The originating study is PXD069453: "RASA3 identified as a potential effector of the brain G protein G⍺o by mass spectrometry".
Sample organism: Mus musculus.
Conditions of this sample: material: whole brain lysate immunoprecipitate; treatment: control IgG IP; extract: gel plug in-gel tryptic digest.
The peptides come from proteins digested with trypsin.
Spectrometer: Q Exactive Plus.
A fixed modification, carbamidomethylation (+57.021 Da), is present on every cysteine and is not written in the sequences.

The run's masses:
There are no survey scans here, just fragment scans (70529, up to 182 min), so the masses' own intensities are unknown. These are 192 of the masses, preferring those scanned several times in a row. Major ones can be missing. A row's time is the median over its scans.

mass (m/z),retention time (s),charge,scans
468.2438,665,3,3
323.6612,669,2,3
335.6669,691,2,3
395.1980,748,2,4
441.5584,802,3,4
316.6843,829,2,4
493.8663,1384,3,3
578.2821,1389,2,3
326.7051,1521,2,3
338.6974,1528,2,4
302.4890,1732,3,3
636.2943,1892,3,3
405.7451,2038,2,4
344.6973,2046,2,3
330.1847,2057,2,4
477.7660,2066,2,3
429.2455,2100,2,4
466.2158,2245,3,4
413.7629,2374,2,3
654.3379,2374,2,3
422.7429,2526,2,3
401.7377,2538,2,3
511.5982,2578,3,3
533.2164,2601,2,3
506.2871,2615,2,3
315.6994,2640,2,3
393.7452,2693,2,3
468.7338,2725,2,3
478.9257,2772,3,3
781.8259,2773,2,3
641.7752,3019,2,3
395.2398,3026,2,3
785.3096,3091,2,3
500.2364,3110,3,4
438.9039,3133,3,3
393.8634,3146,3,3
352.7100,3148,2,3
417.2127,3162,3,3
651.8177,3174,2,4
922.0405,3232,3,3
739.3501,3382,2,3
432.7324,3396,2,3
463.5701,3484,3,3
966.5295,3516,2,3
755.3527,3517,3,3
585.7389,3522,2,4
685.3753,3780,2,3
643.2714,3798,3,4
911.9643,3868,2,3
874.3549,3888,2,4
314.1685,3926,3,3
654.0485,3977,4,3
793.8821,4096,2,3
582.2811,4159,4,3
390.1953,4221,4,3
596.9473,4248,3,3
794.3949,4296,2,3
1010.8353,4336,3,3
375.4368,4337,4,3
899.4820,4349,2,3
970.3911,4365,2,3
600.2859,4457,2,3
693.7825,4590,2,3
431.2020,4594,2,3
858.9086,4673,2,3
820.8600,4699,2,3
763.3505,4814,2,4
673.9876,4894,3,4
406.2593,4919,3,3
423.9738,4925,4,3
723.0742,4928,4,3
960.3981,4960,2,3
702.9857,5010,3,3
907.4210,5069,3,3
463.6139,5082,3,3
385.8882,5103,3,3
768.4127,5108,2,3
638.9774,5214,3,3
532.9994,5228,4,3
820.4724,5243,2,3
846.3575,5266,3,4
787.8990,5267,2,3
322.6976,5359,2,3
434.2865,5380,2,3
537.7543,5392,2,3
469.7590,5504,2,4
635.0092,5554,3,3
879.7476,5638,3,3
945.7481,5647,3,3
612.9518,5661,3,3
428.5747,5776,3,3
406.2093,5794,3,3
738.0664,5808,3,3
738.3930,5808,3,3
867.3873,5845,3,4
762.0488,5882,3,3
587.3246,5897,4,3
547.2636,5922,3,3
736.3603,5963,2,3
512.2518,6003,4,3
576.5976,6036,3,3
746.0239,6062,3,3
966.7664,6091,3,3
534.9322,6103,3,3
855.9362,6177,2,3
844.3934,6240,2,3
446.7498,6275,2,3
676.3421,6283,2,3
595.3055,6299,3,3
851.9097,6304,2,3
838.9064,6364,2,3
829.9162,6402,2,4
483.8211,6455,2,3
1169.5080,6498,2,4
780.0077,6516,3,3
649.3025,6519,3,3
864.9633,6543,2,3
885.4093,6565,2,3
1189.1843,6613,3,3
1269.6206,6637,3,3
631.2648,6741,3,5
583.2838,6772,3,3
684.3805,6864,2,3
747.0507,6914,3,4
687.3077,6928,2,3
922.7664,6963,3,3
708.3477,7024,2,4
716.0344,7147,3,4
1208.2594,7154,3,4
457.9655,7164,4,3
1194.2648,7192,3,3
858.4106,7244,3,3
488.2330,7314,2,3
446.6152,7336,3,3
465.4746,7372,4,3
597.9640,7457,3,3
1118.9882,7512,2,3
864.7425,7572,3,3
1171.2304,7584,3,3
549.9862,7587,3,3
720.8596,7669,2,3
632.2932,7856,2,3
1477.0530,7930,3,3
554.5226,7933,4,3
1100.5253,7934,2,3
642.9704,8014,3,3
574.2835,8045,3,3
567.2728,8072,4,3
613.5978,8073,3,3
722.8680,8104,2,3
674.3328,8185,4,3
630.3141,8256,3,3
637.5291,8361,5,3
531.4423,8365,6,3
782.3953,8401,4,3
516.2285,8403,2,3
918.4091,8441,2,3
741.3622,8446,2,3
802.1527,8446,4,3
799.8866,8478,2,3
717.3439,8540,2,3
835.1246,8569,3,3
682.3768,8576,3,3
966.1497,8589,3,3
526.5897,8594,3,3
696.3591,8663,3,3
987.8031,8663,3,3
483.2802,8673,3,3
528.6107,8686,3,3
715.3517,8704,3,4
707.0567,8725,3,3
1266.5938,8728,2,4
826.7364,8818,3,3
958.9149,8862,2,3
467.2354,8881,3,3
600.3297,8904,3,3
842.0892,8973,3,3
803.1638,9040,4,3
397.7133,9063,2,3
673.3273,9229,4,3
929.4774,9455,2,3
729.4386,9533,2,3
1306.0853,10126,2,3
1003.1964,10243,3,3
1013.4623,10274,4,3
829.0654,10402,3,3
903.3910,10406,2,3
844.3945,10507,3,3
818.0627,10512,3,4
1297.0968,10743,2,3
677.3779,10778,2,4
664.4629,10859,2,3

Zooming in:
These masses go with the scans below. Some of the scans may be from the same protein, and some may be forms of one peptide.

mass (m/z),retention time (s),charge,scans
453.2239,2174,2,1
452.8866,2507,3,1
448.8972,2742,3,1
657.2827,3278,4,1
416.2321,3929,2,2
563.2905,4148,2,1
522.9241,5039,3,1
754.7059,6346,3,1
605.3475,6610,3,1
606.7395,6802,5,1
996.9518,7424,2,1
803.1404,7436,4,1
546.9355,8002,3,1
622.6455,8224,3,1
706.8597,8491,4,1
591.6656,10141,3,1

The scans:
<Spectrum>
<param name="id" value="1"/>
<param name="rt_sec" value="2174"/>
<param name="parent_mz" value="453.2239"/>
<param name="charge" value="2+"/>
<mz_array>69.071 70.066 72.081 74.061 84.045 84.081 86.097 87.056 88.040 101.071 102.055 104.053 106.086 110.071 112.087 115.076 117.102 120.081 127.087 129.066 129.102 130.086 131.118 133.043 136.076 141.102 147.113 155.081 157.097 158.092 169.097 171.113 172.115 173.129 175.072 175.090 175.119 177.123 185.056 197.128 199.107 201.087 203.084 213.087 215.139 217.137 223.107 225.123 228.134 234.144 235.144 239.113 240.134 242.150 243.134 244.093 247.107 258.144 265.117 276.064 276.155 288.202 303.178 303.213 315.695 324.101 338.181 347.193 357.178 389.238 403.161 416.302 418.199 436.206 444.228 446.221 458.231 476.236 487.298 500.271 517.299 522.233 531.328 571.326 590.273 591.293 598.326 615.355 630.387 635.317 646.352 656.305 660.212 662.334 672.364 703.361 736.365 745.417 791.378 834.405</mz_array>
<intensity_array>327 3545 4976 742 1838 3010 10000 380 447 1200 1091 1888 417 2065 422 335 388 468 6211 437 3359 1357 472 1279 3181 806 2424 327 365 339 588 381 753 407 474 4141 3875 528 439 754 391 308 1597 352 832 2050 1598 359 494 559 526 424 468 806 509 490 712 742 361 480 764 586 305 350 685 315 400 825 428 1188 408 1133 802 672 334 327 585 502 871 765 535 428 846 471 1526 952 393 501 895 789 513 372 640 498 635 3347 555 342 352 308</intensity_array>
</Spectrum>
Assigned peaks: 147.11 y1 +K; 276.16 y2 +E; 347.19 y3 +A; 476.24 y4 +E; 590.27 y5 +N; 703.36 y6 +L; 834.41 y7 +M; 203.08 b2 +AM; 129.10 y1-H2O; 130.09 y1-NH3; 258.14 y2-H2O; 458.23 y4-H2O; 175.09 a2; 357.18 int. LNE; 84.05 imm E-H2O; 84.08 imm K-NH3; 86.10 imm L/I; 87.06 imm N; 102.06 imm E; 104.05 imm M
Best hit: AMLNEAEK 99%
From: Microtubule-actin cross-linking factor 1, isoforms 1/2/3/4 (Macf1, Q9QXZ0)

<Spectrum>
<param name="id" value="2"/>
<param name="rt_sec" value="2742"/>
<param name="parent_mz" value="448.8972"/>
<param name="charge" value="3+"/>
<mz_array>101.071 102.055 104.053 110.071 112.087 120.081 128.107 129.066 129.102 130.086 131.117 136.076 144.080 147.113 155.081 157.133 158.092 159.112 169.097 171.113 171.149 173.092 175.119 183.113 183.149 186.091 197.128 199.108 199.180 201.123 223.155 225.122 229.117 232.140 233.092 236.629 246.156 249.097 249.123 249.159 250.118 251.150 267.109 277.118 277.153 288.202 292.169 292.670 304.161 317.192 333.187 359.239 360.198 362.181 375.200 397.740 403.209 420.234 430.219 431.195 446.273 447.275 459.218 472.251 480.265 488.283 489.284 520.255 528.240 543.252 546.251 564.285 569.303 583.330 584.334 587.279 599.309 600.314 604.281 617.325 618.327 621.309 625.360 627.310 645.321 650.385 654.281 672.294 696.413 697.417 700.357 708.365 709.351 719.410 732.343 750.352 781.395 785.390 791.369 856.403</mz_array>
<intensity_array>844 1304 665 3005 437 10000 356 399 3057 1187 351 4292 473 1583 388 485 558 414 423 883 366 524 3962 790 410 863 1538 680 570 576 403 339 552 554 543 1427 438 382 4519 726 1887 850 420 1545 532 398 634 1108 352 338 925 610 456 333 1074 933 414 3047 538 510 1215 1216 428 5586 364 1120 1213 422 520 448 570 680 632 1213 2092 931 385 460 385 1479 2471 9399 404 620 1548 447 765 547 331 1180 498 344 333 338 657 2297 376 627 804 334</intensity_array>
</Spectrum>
Assigned peaks: 175.12 y1 +R; 304.16 y2 +E; 375.20 y3 +A; 472.25 y4 +P; 236.63 y4++; 587.28 y5 +D; 700.36 y6 +L; 459.22 b4; 546.25 b5 +S; 645.32 b6 +V; 158.09 y1-NH3; 199.11 b2-NH3; 528.24 b5-H2O; 627.31 b6-H2O; 856.40 b8-NH3; 617.33 a6; 101.07 imm Q; 102.06 imm E; 112.09 imm R-NH3
Best hit: KSQDSVLDPAER 99%
From: Microtubule-actin cross-linking factor 1, isoforms 1/2/3/4 (Macf1, Q9QXZ0)

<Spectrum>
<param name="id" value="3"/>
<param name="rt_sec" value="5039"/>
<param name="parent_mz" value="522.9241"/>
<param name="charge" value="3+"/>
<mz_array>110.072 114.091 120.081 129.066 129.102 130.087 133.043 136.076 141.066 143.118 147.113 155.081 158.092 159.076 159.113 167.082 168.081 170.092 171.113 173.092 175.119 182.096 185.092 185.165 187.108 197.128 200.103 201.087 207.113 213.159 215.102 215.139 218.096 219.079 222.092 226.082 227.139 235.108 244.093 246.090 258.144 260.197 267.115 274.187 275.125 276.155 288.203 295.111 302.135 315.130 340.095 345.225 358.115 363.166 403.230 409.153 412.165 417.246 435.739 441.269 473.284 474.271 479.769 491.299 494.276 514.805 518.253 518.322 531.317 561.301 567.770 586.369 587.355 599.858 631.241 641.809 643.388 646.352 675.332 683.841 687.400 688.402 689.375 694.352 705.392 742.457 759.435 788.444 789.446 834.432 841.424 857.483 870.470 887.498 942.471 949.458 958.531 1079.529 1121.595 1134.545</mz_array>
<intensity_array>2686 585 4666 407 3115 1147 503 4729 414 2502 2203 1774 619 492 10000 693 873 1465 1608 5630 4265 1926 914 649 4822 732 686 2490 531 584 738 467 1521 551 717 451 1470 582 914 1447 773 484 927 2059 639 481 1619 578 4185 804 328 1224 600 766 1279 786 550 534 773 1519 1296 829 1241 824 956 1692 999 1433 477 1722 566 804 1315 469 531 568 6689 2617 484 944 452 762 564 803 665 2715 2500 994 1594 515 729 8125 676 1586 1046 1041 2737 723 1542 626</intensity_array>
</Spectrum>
Assigned peaks: 175.12 y1 +R; 274.19 y2 +V; 403.23 y3 +E; 518.25 y4 +D; 646.35 y5 +K; 759.44 y6 +I; 887.50 y7 +Q; 958.53 y8 +A; 479.77 y8++; 1121.60 y9 +Y; 561.30 y9++; 683.84 y11++ +NM; 201.09 b2 +AE; 315.13 b3 +N; 158.09 y1-NH3; 870.47 y7-NH3; 435.74 y7-NH3++; 675.33 y11-NH3++; 173.09 a2; 363.17 int. YAQ; 409.15 int. NMY; 136.08 imm Y
Best hit: AENMYAQIKDEVR 99%
From: Microtubule-actin cross-linking factor 1, isoforms 1/2/3/4 (Macf1, Q9QXZ0)

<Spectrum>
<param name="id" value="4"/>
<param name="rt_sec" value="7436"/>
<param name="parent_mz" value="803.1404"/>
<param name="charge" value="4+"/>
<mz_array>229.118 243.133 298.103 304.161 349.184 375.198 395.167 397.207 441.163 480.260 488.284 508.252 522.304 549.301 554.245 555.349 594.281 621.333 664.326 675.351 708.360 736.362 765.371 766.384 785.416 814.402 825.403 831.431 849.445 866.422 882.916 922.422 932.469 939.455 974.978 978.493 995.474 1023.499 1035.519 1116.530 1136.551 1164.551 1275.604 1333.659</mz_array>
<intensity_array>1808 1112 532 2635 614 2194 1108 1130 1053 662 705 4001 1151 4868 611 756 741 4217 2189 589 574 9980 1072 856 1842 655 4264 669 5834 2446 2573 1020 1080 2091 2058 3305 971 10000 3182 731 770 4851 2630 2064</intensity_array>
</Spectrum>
Assigned peaks: 349.18 y3 +SSR; 549.30 y5 +SI; 664.33 y6 +D; 765.37 y7 +T; 866.42 y8 +T; 995.47 y9 +E; 1333.66 y12 +PIQ; 825.40 y14++ +CR; 882.92 y15++ +D; 939.46 y16++ +L; 974.98 y17++ +A; 1023.50 y18++ +P; 1116.53 y20++ +GE; 395.17 b4; 508.25 b5 +L; 621.33 b6 +L; 736.36 b7 +D; 849.45 b8 +I; 978.49 b9 +E; 1035.52 b10 +G; 1164.55 b11 +E; 831.43 b8-H2O; 480.26 a5; 1136.55 a11; 229.12 int. DL; 243.13 int. IE; 397.21 int. PALD
Best hit: AAHDLLDIEGEPALDCRPIQETTDSISSR 99%
From: Microtubule-actin cross-linking factor 1, isoforms 1/2/3/4 (Macf1, Q9QXZ0)

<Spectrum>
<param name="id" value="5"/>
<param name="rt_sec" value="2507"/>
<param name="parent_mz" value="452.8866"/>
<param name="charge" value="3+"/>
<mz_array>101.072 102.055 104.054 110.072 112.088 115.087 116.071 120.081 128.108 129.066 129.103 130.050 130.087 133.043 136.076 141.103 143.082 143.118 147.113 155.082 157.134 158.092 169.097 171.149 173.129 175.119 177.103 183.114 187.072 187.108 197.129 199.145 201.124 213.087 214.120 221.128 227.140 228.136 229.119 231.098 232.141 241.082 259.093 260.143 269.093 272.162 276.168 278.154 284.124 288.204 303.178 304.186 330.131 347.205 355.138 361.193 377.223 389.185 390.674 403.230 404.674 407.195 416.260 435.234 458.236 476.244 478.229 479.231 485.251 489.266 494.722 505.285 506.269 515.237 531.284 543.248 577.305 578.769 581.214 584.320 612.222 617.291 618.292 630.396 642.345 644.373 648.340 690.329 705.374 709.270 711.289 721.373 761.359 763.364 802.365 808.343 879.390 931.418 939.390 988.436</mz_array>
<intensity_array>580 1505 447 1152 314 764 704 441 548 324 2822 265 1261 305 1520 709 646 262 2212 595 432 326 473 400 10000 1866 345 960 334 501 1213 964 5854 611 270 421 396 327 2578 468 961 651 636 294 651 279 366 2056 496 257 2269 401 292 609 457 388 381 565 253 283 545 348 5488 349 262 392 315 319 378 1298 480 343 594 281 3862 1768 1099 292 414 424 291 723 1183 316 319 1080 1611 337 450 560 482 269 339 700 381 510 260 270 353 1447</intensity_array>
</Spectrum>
Assigned peaks: 147.11 y1 +K; 278.15 y2 +M; 377.22 y3 +V; 505.29 y4 +Q; 642.35 y5 +H; 802.37 y6 +C; 931.42 y7 +E; 988.44 y8 +G; 494.72 y8++; 543.25 y9++ +P; 578.77 y10++ +A; 201.12 b2 +SL; 272.16 b3 +A; 129.10 y1-H2O; 130.09 y1-NH3; 260.14 y2-H2O; 183.11 b2-H2O; 173.13 a2; 284.12 int. PGE; 581.21 int. PGECH; 709.27 int. PGECHQ; 101.07 imm Q; 102.06 imm E; 104.05 imm M; 110.07 imm H; 133.04 imm C(cam)
Best hit: SLAPGECHQVMK 99%
From: Microtubule-actin cross-linking factor 1, isoforms 1/2/3/4 (Macf1, Q9QXZ0)

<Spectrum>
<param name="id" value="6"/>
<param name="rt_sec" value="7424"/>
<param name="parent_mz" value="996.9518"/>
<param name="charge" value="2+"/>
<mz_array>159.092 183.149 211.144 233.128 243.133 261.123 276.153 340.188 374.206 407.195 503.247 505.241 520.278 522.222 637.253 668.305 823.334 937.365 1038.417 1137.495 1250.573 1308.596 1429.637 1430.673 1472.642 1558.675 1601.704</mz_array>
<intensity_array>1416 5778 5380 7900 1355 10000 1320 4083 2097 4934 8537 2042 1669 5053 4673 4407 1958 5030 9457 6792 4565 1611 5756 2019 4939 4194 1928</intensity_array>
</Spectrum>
Assigned peaks: no assignments
Best hit: not identified

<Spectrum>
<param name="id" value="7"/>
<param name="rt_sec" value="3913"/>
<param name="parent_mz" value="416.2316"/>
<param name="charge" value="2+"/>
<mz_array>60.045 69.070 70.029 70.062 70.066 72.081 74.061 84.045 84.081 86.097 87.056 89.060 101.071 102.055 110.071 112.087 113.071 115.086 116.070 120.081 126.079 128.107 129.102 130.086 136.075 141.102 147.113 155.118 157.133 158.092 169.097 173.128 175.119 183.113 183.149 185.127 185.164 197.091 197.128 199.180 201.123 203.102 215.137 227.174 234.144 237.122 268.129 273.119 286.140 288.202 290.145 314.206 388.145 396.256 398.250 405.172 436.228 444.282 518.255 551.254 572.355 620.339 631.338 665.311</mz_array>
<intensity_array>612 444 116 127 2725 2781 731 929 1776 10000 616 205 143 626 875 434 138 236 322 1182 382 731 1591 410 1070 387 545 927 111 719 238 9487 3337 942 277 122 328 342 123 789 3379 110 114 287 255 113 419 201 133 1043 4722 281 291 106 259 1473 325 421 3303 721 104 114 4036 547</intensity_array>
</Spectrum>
Assigned peaks: 175.12 y1 +R; 290.15 y2 +D; 405.17 y3 +D; 518.26 y4 +L; 631.34 y5 +I; 201.12 b2 +SL; 314.21 b3 +I; 158.09 y1-NH3; 273.12 y2-NH3; 388.15 y3-NH3; 183.11 b2-H2O; 60.05 a1; 173.13 a2; 199.18 int. LI-CO; 227.17 int. LI; 86.10 imm L/I; 112.09 imm R-NH3
Best hit: SLILDDR 99%
From: E3 ubiquitin-protein ligase TRIM9 (Trim9, Q8C7M3)

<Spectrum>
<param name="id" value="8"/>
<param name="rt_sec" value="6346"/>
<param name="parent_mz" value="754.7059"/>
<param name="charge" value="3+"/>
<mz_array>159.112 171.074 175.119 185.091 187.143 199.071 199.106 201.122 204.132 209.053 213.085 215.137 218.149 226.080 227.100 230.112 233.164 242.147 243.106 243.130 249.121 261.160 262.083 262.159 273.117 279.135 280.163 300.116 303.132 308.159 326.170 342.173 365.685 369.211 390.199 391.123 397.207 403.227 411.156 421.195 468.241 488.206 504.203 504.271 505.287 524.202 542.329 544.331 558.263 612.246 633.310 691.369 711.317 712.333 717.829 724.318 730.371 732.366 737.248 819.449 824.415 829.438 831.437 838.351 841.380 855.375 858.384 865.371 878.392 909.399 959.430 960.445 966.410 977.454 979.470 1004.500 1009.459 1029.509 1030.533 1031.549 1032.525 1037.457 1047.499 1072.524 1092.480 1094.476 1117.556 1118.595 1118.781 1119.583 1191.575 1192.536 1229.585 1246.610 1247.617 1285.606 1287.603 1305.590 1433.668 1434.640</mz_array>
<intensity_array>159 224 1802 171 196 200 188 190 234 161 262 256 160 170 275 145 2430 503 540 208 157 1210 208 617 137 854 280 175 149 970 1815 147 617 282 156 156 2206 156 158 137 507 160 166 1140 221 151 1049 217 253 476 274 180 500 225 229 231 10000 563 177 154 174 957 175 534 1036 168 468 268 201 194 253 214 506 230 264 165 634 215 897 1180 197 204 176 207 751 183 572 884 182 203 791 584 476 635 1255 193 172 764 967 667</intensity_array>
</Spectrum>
Assigned peaks: 175.12 y1 +R; 403.23 y3 +LD; 504.27 y4 +T; 633.31 y5 +E; 730.37 y6 +P; 365.69 y6++; 829.44 y7 +V; 1285.61 y11; 213.09 b2 +(-17.03)-QT; 326.17 b3 +L; 397.21 b4 +A; 468.24 b5 +A; 878.39 b9; 977.45 b10 +V; 1092.48 b11 +D; 1191.58 b12 +V; 1305.59 b13 +N; 1433.67 b14 +Q; 273.12 y2-NH3; 308.16 b3-H2O; 724.32 b8-NH3; 960.45 b10-NH3; 1287.60 b13-H2O; 185.09 a2; 369.21 a4; 187.14 int. TL-CO; 199.11 int. PE-CO; 215.14 int. TL; 227.10 int. PE; 243.11 int. NQ; 342.17 int. VNQ; 411.16 int. TDGH
Best hit: (-17.03)-QTLAATDGHVDVNQVPETLDR 99%
From: Microtubule-actin cross-linking factor 1, isoforms 1/2/3/4 (Macf1, Q9QXZ0)

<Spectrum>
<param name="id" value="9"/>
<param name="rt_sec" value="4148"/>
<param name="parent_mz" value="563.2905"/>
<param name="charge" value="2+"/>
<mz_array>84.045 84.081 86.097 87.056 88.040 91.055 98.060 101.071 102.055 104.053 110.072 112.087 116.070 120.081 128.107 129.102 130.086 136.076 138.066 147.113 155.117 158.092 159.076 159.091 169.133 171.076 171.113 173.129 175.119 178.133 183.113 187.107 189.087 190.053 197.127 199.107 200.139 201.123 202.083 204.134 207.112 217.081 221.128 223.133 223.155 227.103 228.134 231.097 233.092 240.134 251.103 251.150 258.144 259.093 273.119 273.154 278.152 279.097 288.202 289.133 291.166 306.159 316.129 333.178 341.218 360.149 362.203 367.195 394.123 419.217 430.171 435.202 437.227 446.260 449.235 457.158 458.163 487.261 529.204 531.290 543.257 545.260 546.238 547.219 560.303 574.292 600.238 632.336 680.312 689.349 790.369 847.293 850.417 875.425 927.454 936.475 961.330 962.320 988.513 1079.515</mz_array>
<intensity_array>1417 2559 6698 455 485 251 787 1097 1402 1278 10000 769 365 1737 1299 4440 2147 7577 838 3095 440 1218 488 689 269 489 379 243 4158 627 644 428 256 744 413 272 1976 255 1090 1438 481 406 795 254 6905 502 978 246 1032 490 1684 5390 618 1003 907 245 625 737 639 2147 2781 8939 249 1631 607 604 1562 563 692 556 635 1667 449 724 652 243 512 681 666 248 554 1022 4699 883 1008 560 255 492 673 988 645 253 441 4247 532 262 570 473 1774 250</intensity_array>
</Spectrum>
Assigned peaks: 147.11 y1 +K; 333.18 y3 +GE; 446.26 y4 +L; 560.30 y5 +N; 689.35 y6 +E; 875.43 y7 +W; 988.51 y8 +L; 251.15 b2 +HL; 437.23 b3 +W; 680.31 b5 +EN; 850.42 b7 +LG; 129.10 y1-H2O; 130.09 y1-NH3; 258.14 y2-H2O; 419.22 b3-H2O; 223.16 a2; 430.17 int. WEN; 543.26 int. LWEN; 84.05 imm E-H2O; 84.08 imm K-NH3; 86.10 imm L/I; 87.06 imm N; 102.06 imm E; 110.07 imm H; 159.09 imm W
Best hit: HLWENLGEK 99%
From: Microtubule-actin cross-linking factor 1, isoforms 1/2/3/4 (Macf1, Q9QXZ0)

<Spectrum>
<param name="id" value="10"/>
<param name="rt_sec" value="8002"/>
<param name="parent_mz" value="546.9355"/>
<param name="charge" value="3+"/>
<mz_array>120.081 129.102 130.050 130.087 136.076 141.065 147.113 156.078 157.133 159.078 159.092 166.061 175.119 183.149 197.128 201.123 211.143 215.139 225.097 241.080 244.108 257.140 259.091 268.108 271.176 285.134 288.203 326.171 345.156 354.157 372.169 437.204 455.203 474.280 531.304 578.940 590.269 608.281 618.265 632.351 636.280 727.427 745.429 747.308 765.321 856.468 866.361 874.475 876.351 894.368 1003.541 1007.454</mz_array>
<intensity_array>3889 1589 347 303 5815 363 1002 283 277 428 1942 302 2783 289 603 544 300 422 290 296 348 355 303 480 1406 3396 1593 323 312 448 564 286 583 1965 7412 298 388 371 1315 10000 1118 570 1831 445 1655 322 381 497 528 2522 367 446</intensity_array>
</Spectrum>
Assigned peaks: 175.12 y1 +R; 288.20 y2 +L; 474.28 y3 +W; 531.30 y4 +G; 632.35 y5 +T; 745.43 y6 +L; 874.48 y7 +E; 285.13 b2 +FH; 372.17 b3 +S; 636.28 b5 +TY; 765.32 b6 +E; 894.37 b7 +E; 1007.45 b8 +L; 271.18 y2-NH3; 727.43 y6-H2O; 856.47 y7-H2O; 354.16 b3-H2O; 455.20 b4-H2O; 618.27 b5-H2O; 747.31 b6-H2O; 876.35 b7-H2O; 257.14 a2; 608.28 a5; 141.07 int. TG-H2O; 159.08 int. TG; 197.13 int. LT-H2O; 215.14 int. LT; 225.10 int. HS; 241.08 int. EE-H2O; 244.11 int. GW; 259.09 int. EE; 345.16 int. TGW; 120.08 imm F; 136.08 imm Y; 159.09 imm W
Best hit: FHSTYEELTGWLR 99%
From: Microtubule-actin cross-linking factor 1, isoforms 1/2/3/4 (Macf1, Q9QXZ0)

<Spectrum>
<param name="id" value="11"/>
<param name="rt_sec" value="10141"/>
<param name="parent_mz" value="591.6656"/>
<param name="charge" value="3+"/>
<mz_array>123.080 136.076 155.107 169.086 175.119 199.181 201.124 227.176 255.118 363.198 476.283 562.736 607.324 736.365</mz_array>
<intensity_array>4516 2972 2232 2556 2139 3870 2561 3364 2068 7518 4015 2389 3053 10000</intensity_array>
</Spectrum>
Assigned peaks: 175.12 y1 +R; 363.20 y3 +TS; 476.28 y4 +L; 607.32 y5 +M; 736.37 y6 +E; 227.18 b2 +LL; 199.18 a2
Best hit: LLLLDQELVEMLTSR 90%
From: Microtubule-actin cross-linking factor 1, isoforms 1/2/3/4 (Macf1, Q9QXZ0)

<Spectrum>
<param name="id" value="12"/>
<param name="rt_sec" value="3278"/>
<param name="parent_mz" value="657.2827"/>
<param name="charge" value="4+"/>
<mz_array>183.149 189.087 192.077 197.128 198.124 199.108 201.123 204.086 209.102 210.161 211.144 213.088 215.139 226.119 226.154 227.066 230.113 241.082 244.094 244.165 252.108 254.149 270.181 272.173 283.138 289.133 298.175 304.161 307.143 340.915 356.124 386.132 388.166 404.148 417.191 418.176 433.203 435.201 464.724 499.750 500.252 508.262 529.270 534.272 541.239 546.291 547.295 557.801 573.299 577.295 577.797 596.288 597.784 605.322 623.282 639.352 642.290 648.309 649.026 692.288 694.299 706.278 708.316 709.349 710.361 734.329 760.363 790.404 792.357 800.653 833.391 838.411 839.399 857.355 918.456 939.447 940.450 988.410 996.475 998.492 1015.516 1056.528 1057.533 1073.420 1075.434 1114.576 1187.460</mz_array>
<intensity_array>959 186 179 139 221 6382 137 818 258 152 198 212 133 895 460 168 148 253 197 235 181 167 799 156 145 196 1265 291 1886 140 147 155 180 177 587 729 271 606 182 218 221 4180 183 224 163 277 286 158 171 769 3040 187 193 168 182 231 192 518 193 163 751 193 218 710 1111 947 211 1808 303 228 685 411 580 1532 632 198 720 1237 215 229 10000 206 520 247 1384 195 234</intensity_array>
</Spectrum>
Assigned peaks: 307.14 y2 +CK; 435.20 y3 +Q; 534.27 y4 +V; 694.30 y5 +C; 857.36 y6 +Y; 988.41 y7 +M; 1075.43 y8 +S; 792.36 b7; 289.13 y2-H2O; 417.19 y3-H2O; 418.18 y3-NH3; 210.16 b2-H2O; 211.14 b2-NH3; 298.18 b3-NH3; 388.17 b7-NH3++; 642.29 b11-NH3++
Best hit: KVSTCTDHELENHSMYCVQCK 90%
From: E3 ubiquitin-protein ligase TRIM9 (Trim9, Q8C7M3)
Probable second peptide in the scan: EDQTEYLEER [z=2] - 304.16 y2; 433.20 y3; 546.29 y4; 709.35 y5; 939.45 y7

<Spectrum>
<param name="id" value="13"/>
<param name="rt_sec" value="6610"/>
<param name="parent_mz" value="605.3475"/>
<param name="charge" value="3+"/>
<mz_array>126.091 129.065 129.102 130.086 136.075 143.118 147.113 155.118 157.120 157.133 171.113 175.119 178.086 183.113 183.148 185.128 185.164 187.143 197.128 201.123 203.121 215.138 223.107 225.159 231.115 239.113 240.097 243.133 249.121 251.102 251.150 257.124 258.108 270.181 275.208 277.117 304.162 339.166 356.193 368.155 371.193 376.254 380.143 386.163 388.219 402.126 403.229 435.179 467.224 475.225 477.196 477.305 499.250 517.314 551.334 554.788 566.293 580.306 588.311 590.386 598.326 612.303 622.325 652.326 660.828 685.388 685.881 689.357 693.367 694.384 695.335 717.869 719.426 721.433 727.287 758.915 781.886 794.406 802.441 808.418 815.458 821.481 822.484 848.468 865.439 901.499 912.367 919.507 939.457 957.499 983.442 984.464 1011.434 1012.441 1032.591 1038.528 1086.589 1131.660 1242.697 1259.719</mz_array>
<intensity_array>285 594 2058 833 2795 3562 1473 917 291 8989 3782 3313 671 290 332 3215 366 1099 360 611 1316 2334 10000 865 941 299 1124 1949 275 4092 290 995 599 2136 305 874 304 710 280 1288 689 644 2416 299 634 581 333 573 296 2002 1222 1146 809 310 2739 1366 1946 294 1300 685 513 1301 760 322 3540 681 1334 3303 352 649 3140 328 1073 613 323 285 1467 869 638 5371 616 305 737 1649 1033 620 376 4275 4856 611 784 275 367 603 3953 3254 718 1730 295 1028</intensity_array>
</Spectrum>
Assigned peaks: 147.11 y1 +K; 275.21 y2 +K; 376.25 y3 +T; 477.31 y4 +T; 590.39 y5 +L; 719.43 y6 +E; 848.47 y7 +E; 919.51 y8 +A; 1032.59 y9 +L; 1131.66 y10 +V; 1259.72 y11 +Q; 694.38 y12++ +Q; 758.92 y13++ +E; 815.46 y14++ +L; 185.13 b2 +AI; 129.10 y1-H2O; 130.09 y1-NH3; 901.50 y8-H2O; 1242.70 y11-NH3; 685.39 y12-H2O++; 685.88 y12-NH3++; 157.13 a2; 356.19 int. QQV; 368.16 int. EQQ-H2O; 371.19 int. LEQ; 386.16 int. EQQ; 499.25 int. LEQQ
Best hit: AILEQQVLAEELTTKK 99%
From: Microtubule-actin cross-linking factor 1, isoforms 1/2/3/4 (Macf1, Q9QXZ0)

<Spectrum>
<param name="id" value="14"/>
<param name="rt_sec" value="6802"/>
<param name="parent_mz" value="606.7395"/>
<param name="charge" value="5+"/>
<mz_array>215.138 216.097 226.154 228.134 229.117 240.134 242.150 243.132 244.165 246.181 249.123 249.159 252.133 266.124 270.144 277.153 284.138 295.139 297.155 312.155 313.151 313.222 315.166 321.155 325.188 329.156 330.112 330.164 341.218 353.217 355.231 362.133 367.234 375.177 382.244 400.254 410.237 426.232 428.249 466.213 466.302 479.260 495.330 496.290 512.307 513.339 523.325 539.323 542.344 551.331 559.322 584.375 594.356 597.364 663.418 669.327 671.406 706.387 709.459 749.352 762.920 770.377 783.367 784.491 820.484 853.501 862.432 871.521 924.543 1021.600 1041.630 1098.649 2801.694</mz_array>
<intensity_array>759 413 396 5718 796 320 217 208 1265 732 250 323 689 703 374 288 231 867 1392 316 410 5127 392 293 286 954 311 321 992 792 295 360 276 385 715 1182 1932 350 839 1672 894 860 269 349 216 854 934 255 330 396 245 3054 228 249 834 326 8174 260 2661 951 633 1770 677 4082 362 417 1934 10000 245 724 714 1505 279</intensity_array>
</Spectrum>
Assigned peaks: 244.17 y2 +PK; 400.25 y4 +GV; 513.34 y5 +L; 709.46 y7 +PV; 355.23 y7++; 924.54 y9 +SQ; 1021.60 y10 +P; 329.16 b3 +RGD; 466.21 b4 +H; 749.35 b6 +PW; 375.18 b6++; 862.43 b7 +I; 706.39 b12++; 762.92 b13++ +I; 226.15 y2-H2O; 382.24 y4-H2O; 820.48 y8-NH3
Best hit: RGDHPWIPKPVQIPATSQPSQPVLGVPK 90%
From: Microtubule-associated protein 6 (Map6, Q7TSJ2)

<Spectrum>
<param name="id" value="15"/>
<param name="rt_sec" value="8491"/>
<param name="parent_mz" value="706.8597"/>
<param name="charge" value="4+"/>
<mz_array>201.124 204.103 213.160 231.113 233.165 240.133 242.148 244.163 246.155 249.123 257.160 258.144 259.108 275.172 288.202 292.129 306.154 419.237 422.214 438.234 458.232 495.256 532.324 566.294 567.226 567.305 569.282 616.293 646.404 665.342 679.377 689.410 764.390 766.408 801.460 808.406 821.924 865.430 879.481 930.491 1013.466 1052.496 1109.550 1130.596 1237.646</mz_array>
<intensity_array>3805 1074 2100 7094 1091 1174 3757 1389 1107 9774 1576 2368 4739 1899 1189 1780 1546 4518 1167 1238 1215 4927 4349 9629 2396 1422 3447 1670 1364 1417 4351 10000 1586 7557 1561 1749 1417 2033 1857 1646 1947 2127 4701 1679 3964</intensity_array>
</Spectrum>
Assigned peaks: 275.17 y2 +QK; 438.23 y3 +Y; 495.26 y4 +G; 566.29 y5 +A; 679.38 y6 +L; 766.41 y7 +S; 1109.55 y10 +DDL; 1237.65 y11 +K; 257.16 y2-H2O; 258.14 y2-NH3; 259.11 b2-H2O; 567.23 b6-H2O; 808.41 b8-H2O; 249.12 a2; 201.12 int. TV; 242.15 int. LAG; 292.13 int. YQ
Best hit: EFGGGHIKDELFGTVKDDLSLAGYQK 90%
From: Twinfilin-2 (Twf2, Q9Z0P5)

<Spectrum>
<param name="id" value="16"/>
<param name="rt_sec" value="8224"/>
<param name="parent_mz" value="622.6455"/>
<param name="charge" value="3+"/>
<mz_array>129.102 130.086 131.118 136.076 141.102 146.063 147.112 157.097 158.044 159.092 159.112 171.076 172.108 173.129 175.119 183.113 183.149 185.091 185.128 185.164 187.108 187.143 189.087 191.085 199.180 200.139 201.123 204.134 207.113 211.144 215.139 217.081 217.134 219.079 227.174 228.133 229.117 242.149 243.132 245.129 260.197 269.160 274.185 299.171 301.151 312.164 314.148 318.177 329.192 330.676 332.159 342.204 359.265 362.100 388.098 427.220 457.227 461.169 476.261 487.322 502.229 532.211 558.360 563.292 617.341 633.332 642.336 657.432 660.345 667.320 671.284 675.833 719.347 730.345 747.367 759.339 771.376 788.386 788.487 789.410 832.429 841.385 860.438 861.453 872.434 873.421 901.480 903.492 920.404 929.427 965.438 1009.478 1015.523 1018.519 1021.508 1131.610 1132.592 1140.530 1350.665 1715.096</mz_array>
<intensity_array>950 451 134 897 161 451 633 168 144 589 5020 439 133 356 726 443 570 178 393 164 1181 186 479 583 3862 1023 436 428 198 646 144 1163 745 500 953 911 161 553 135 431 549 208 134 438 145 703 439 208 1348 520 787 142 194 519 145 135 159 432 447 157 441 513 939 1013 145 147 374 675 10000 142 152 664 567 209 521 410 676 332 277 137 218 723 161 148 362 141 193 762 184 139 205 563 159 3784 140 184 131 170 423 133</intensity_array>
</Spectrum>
Assigned peaks: 175.12 y1 +R; 329.19 y3 +PG; 476.26 y4 +F; 563.29 y5 +S; 660.35 y6 +P; 330.68 y6++; 901.48 y8 +LQ; 1015.52 y9 +N; 219.08 b2 +MS; 965.44 b9; 312.16 y3-NH3; 642.34 y6-H2O; 771.38 y7-NH3; 191.09 a2; 314.15 int. SPF-H2O; 332.16 int. SPF
Best hit: MSPFSSTLNLQPSFPGR 99%
From: E3 ubiquitin-protein ligase TRIM9 (Trim9, Q8C7M3)

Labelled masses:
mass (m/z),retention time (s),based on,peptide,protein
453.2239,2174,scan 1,AMLNEAEK,Macf1
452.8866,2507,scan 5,SLAPGECHQVMK,Macf1
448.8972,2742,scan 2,KSQDSVLDPAER,Macf1
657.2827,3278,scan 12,KVSTCTDHELENHSMYCVQCK,Trim9
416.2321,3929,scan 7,SLILDDR,Trim9
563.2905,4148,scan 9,HLWENLGEK,Macf1
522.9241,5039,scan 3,AENMYAQIKDEVR,Macf1
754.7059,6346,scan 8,(-17.03)-QTLAATDGHVDVNQVPETLDR,Macf1
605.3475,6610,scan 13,AILEQQVLAEELTTKK,Macf1
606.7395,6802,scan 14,RGDHPWIPKPVQIPATSQPSQPVLGVPK,Map6
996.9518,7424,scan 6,unassigned,-
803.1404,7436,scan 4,AAHDLLDIEGEPALDCRPIQETTDSISSR,Macf1
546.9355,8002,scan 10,FHSTYEELTGWLR,Macf1
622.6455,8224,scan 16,MSPFSSTLNLQPSFPGR,Trim9
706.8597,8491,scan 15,EFGGGHIKDELFGTVKDDLSLAGYQK,Twf2
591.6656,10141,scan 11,LLLLDQELVEMLTSR,Macf1

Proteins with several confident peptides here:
- Scans 1, 2, 3, 4, 5, 8, 9, 10, 11 and 13: 10 peptides of Microtubule-actin cross-linking factor 1, isoforms 1/2/3/4 (Macf1, Q9QXZ0). These scans cover residues 56-67, 980-991, 1463-1478, 1986-2000, 3749-3769, 4026-4054, 4911-4918, 5526-5538, 5824-5836 and 6158-6166 of its 7354 residues.
- Scans 7, 12 and 16: 3 peptides of E3 ubiquitin-protein ligase TRIM9 (Trim9, Q8C7M3). These scans cover residues 134-140, 225-245 and 568-584 of its 817 residues.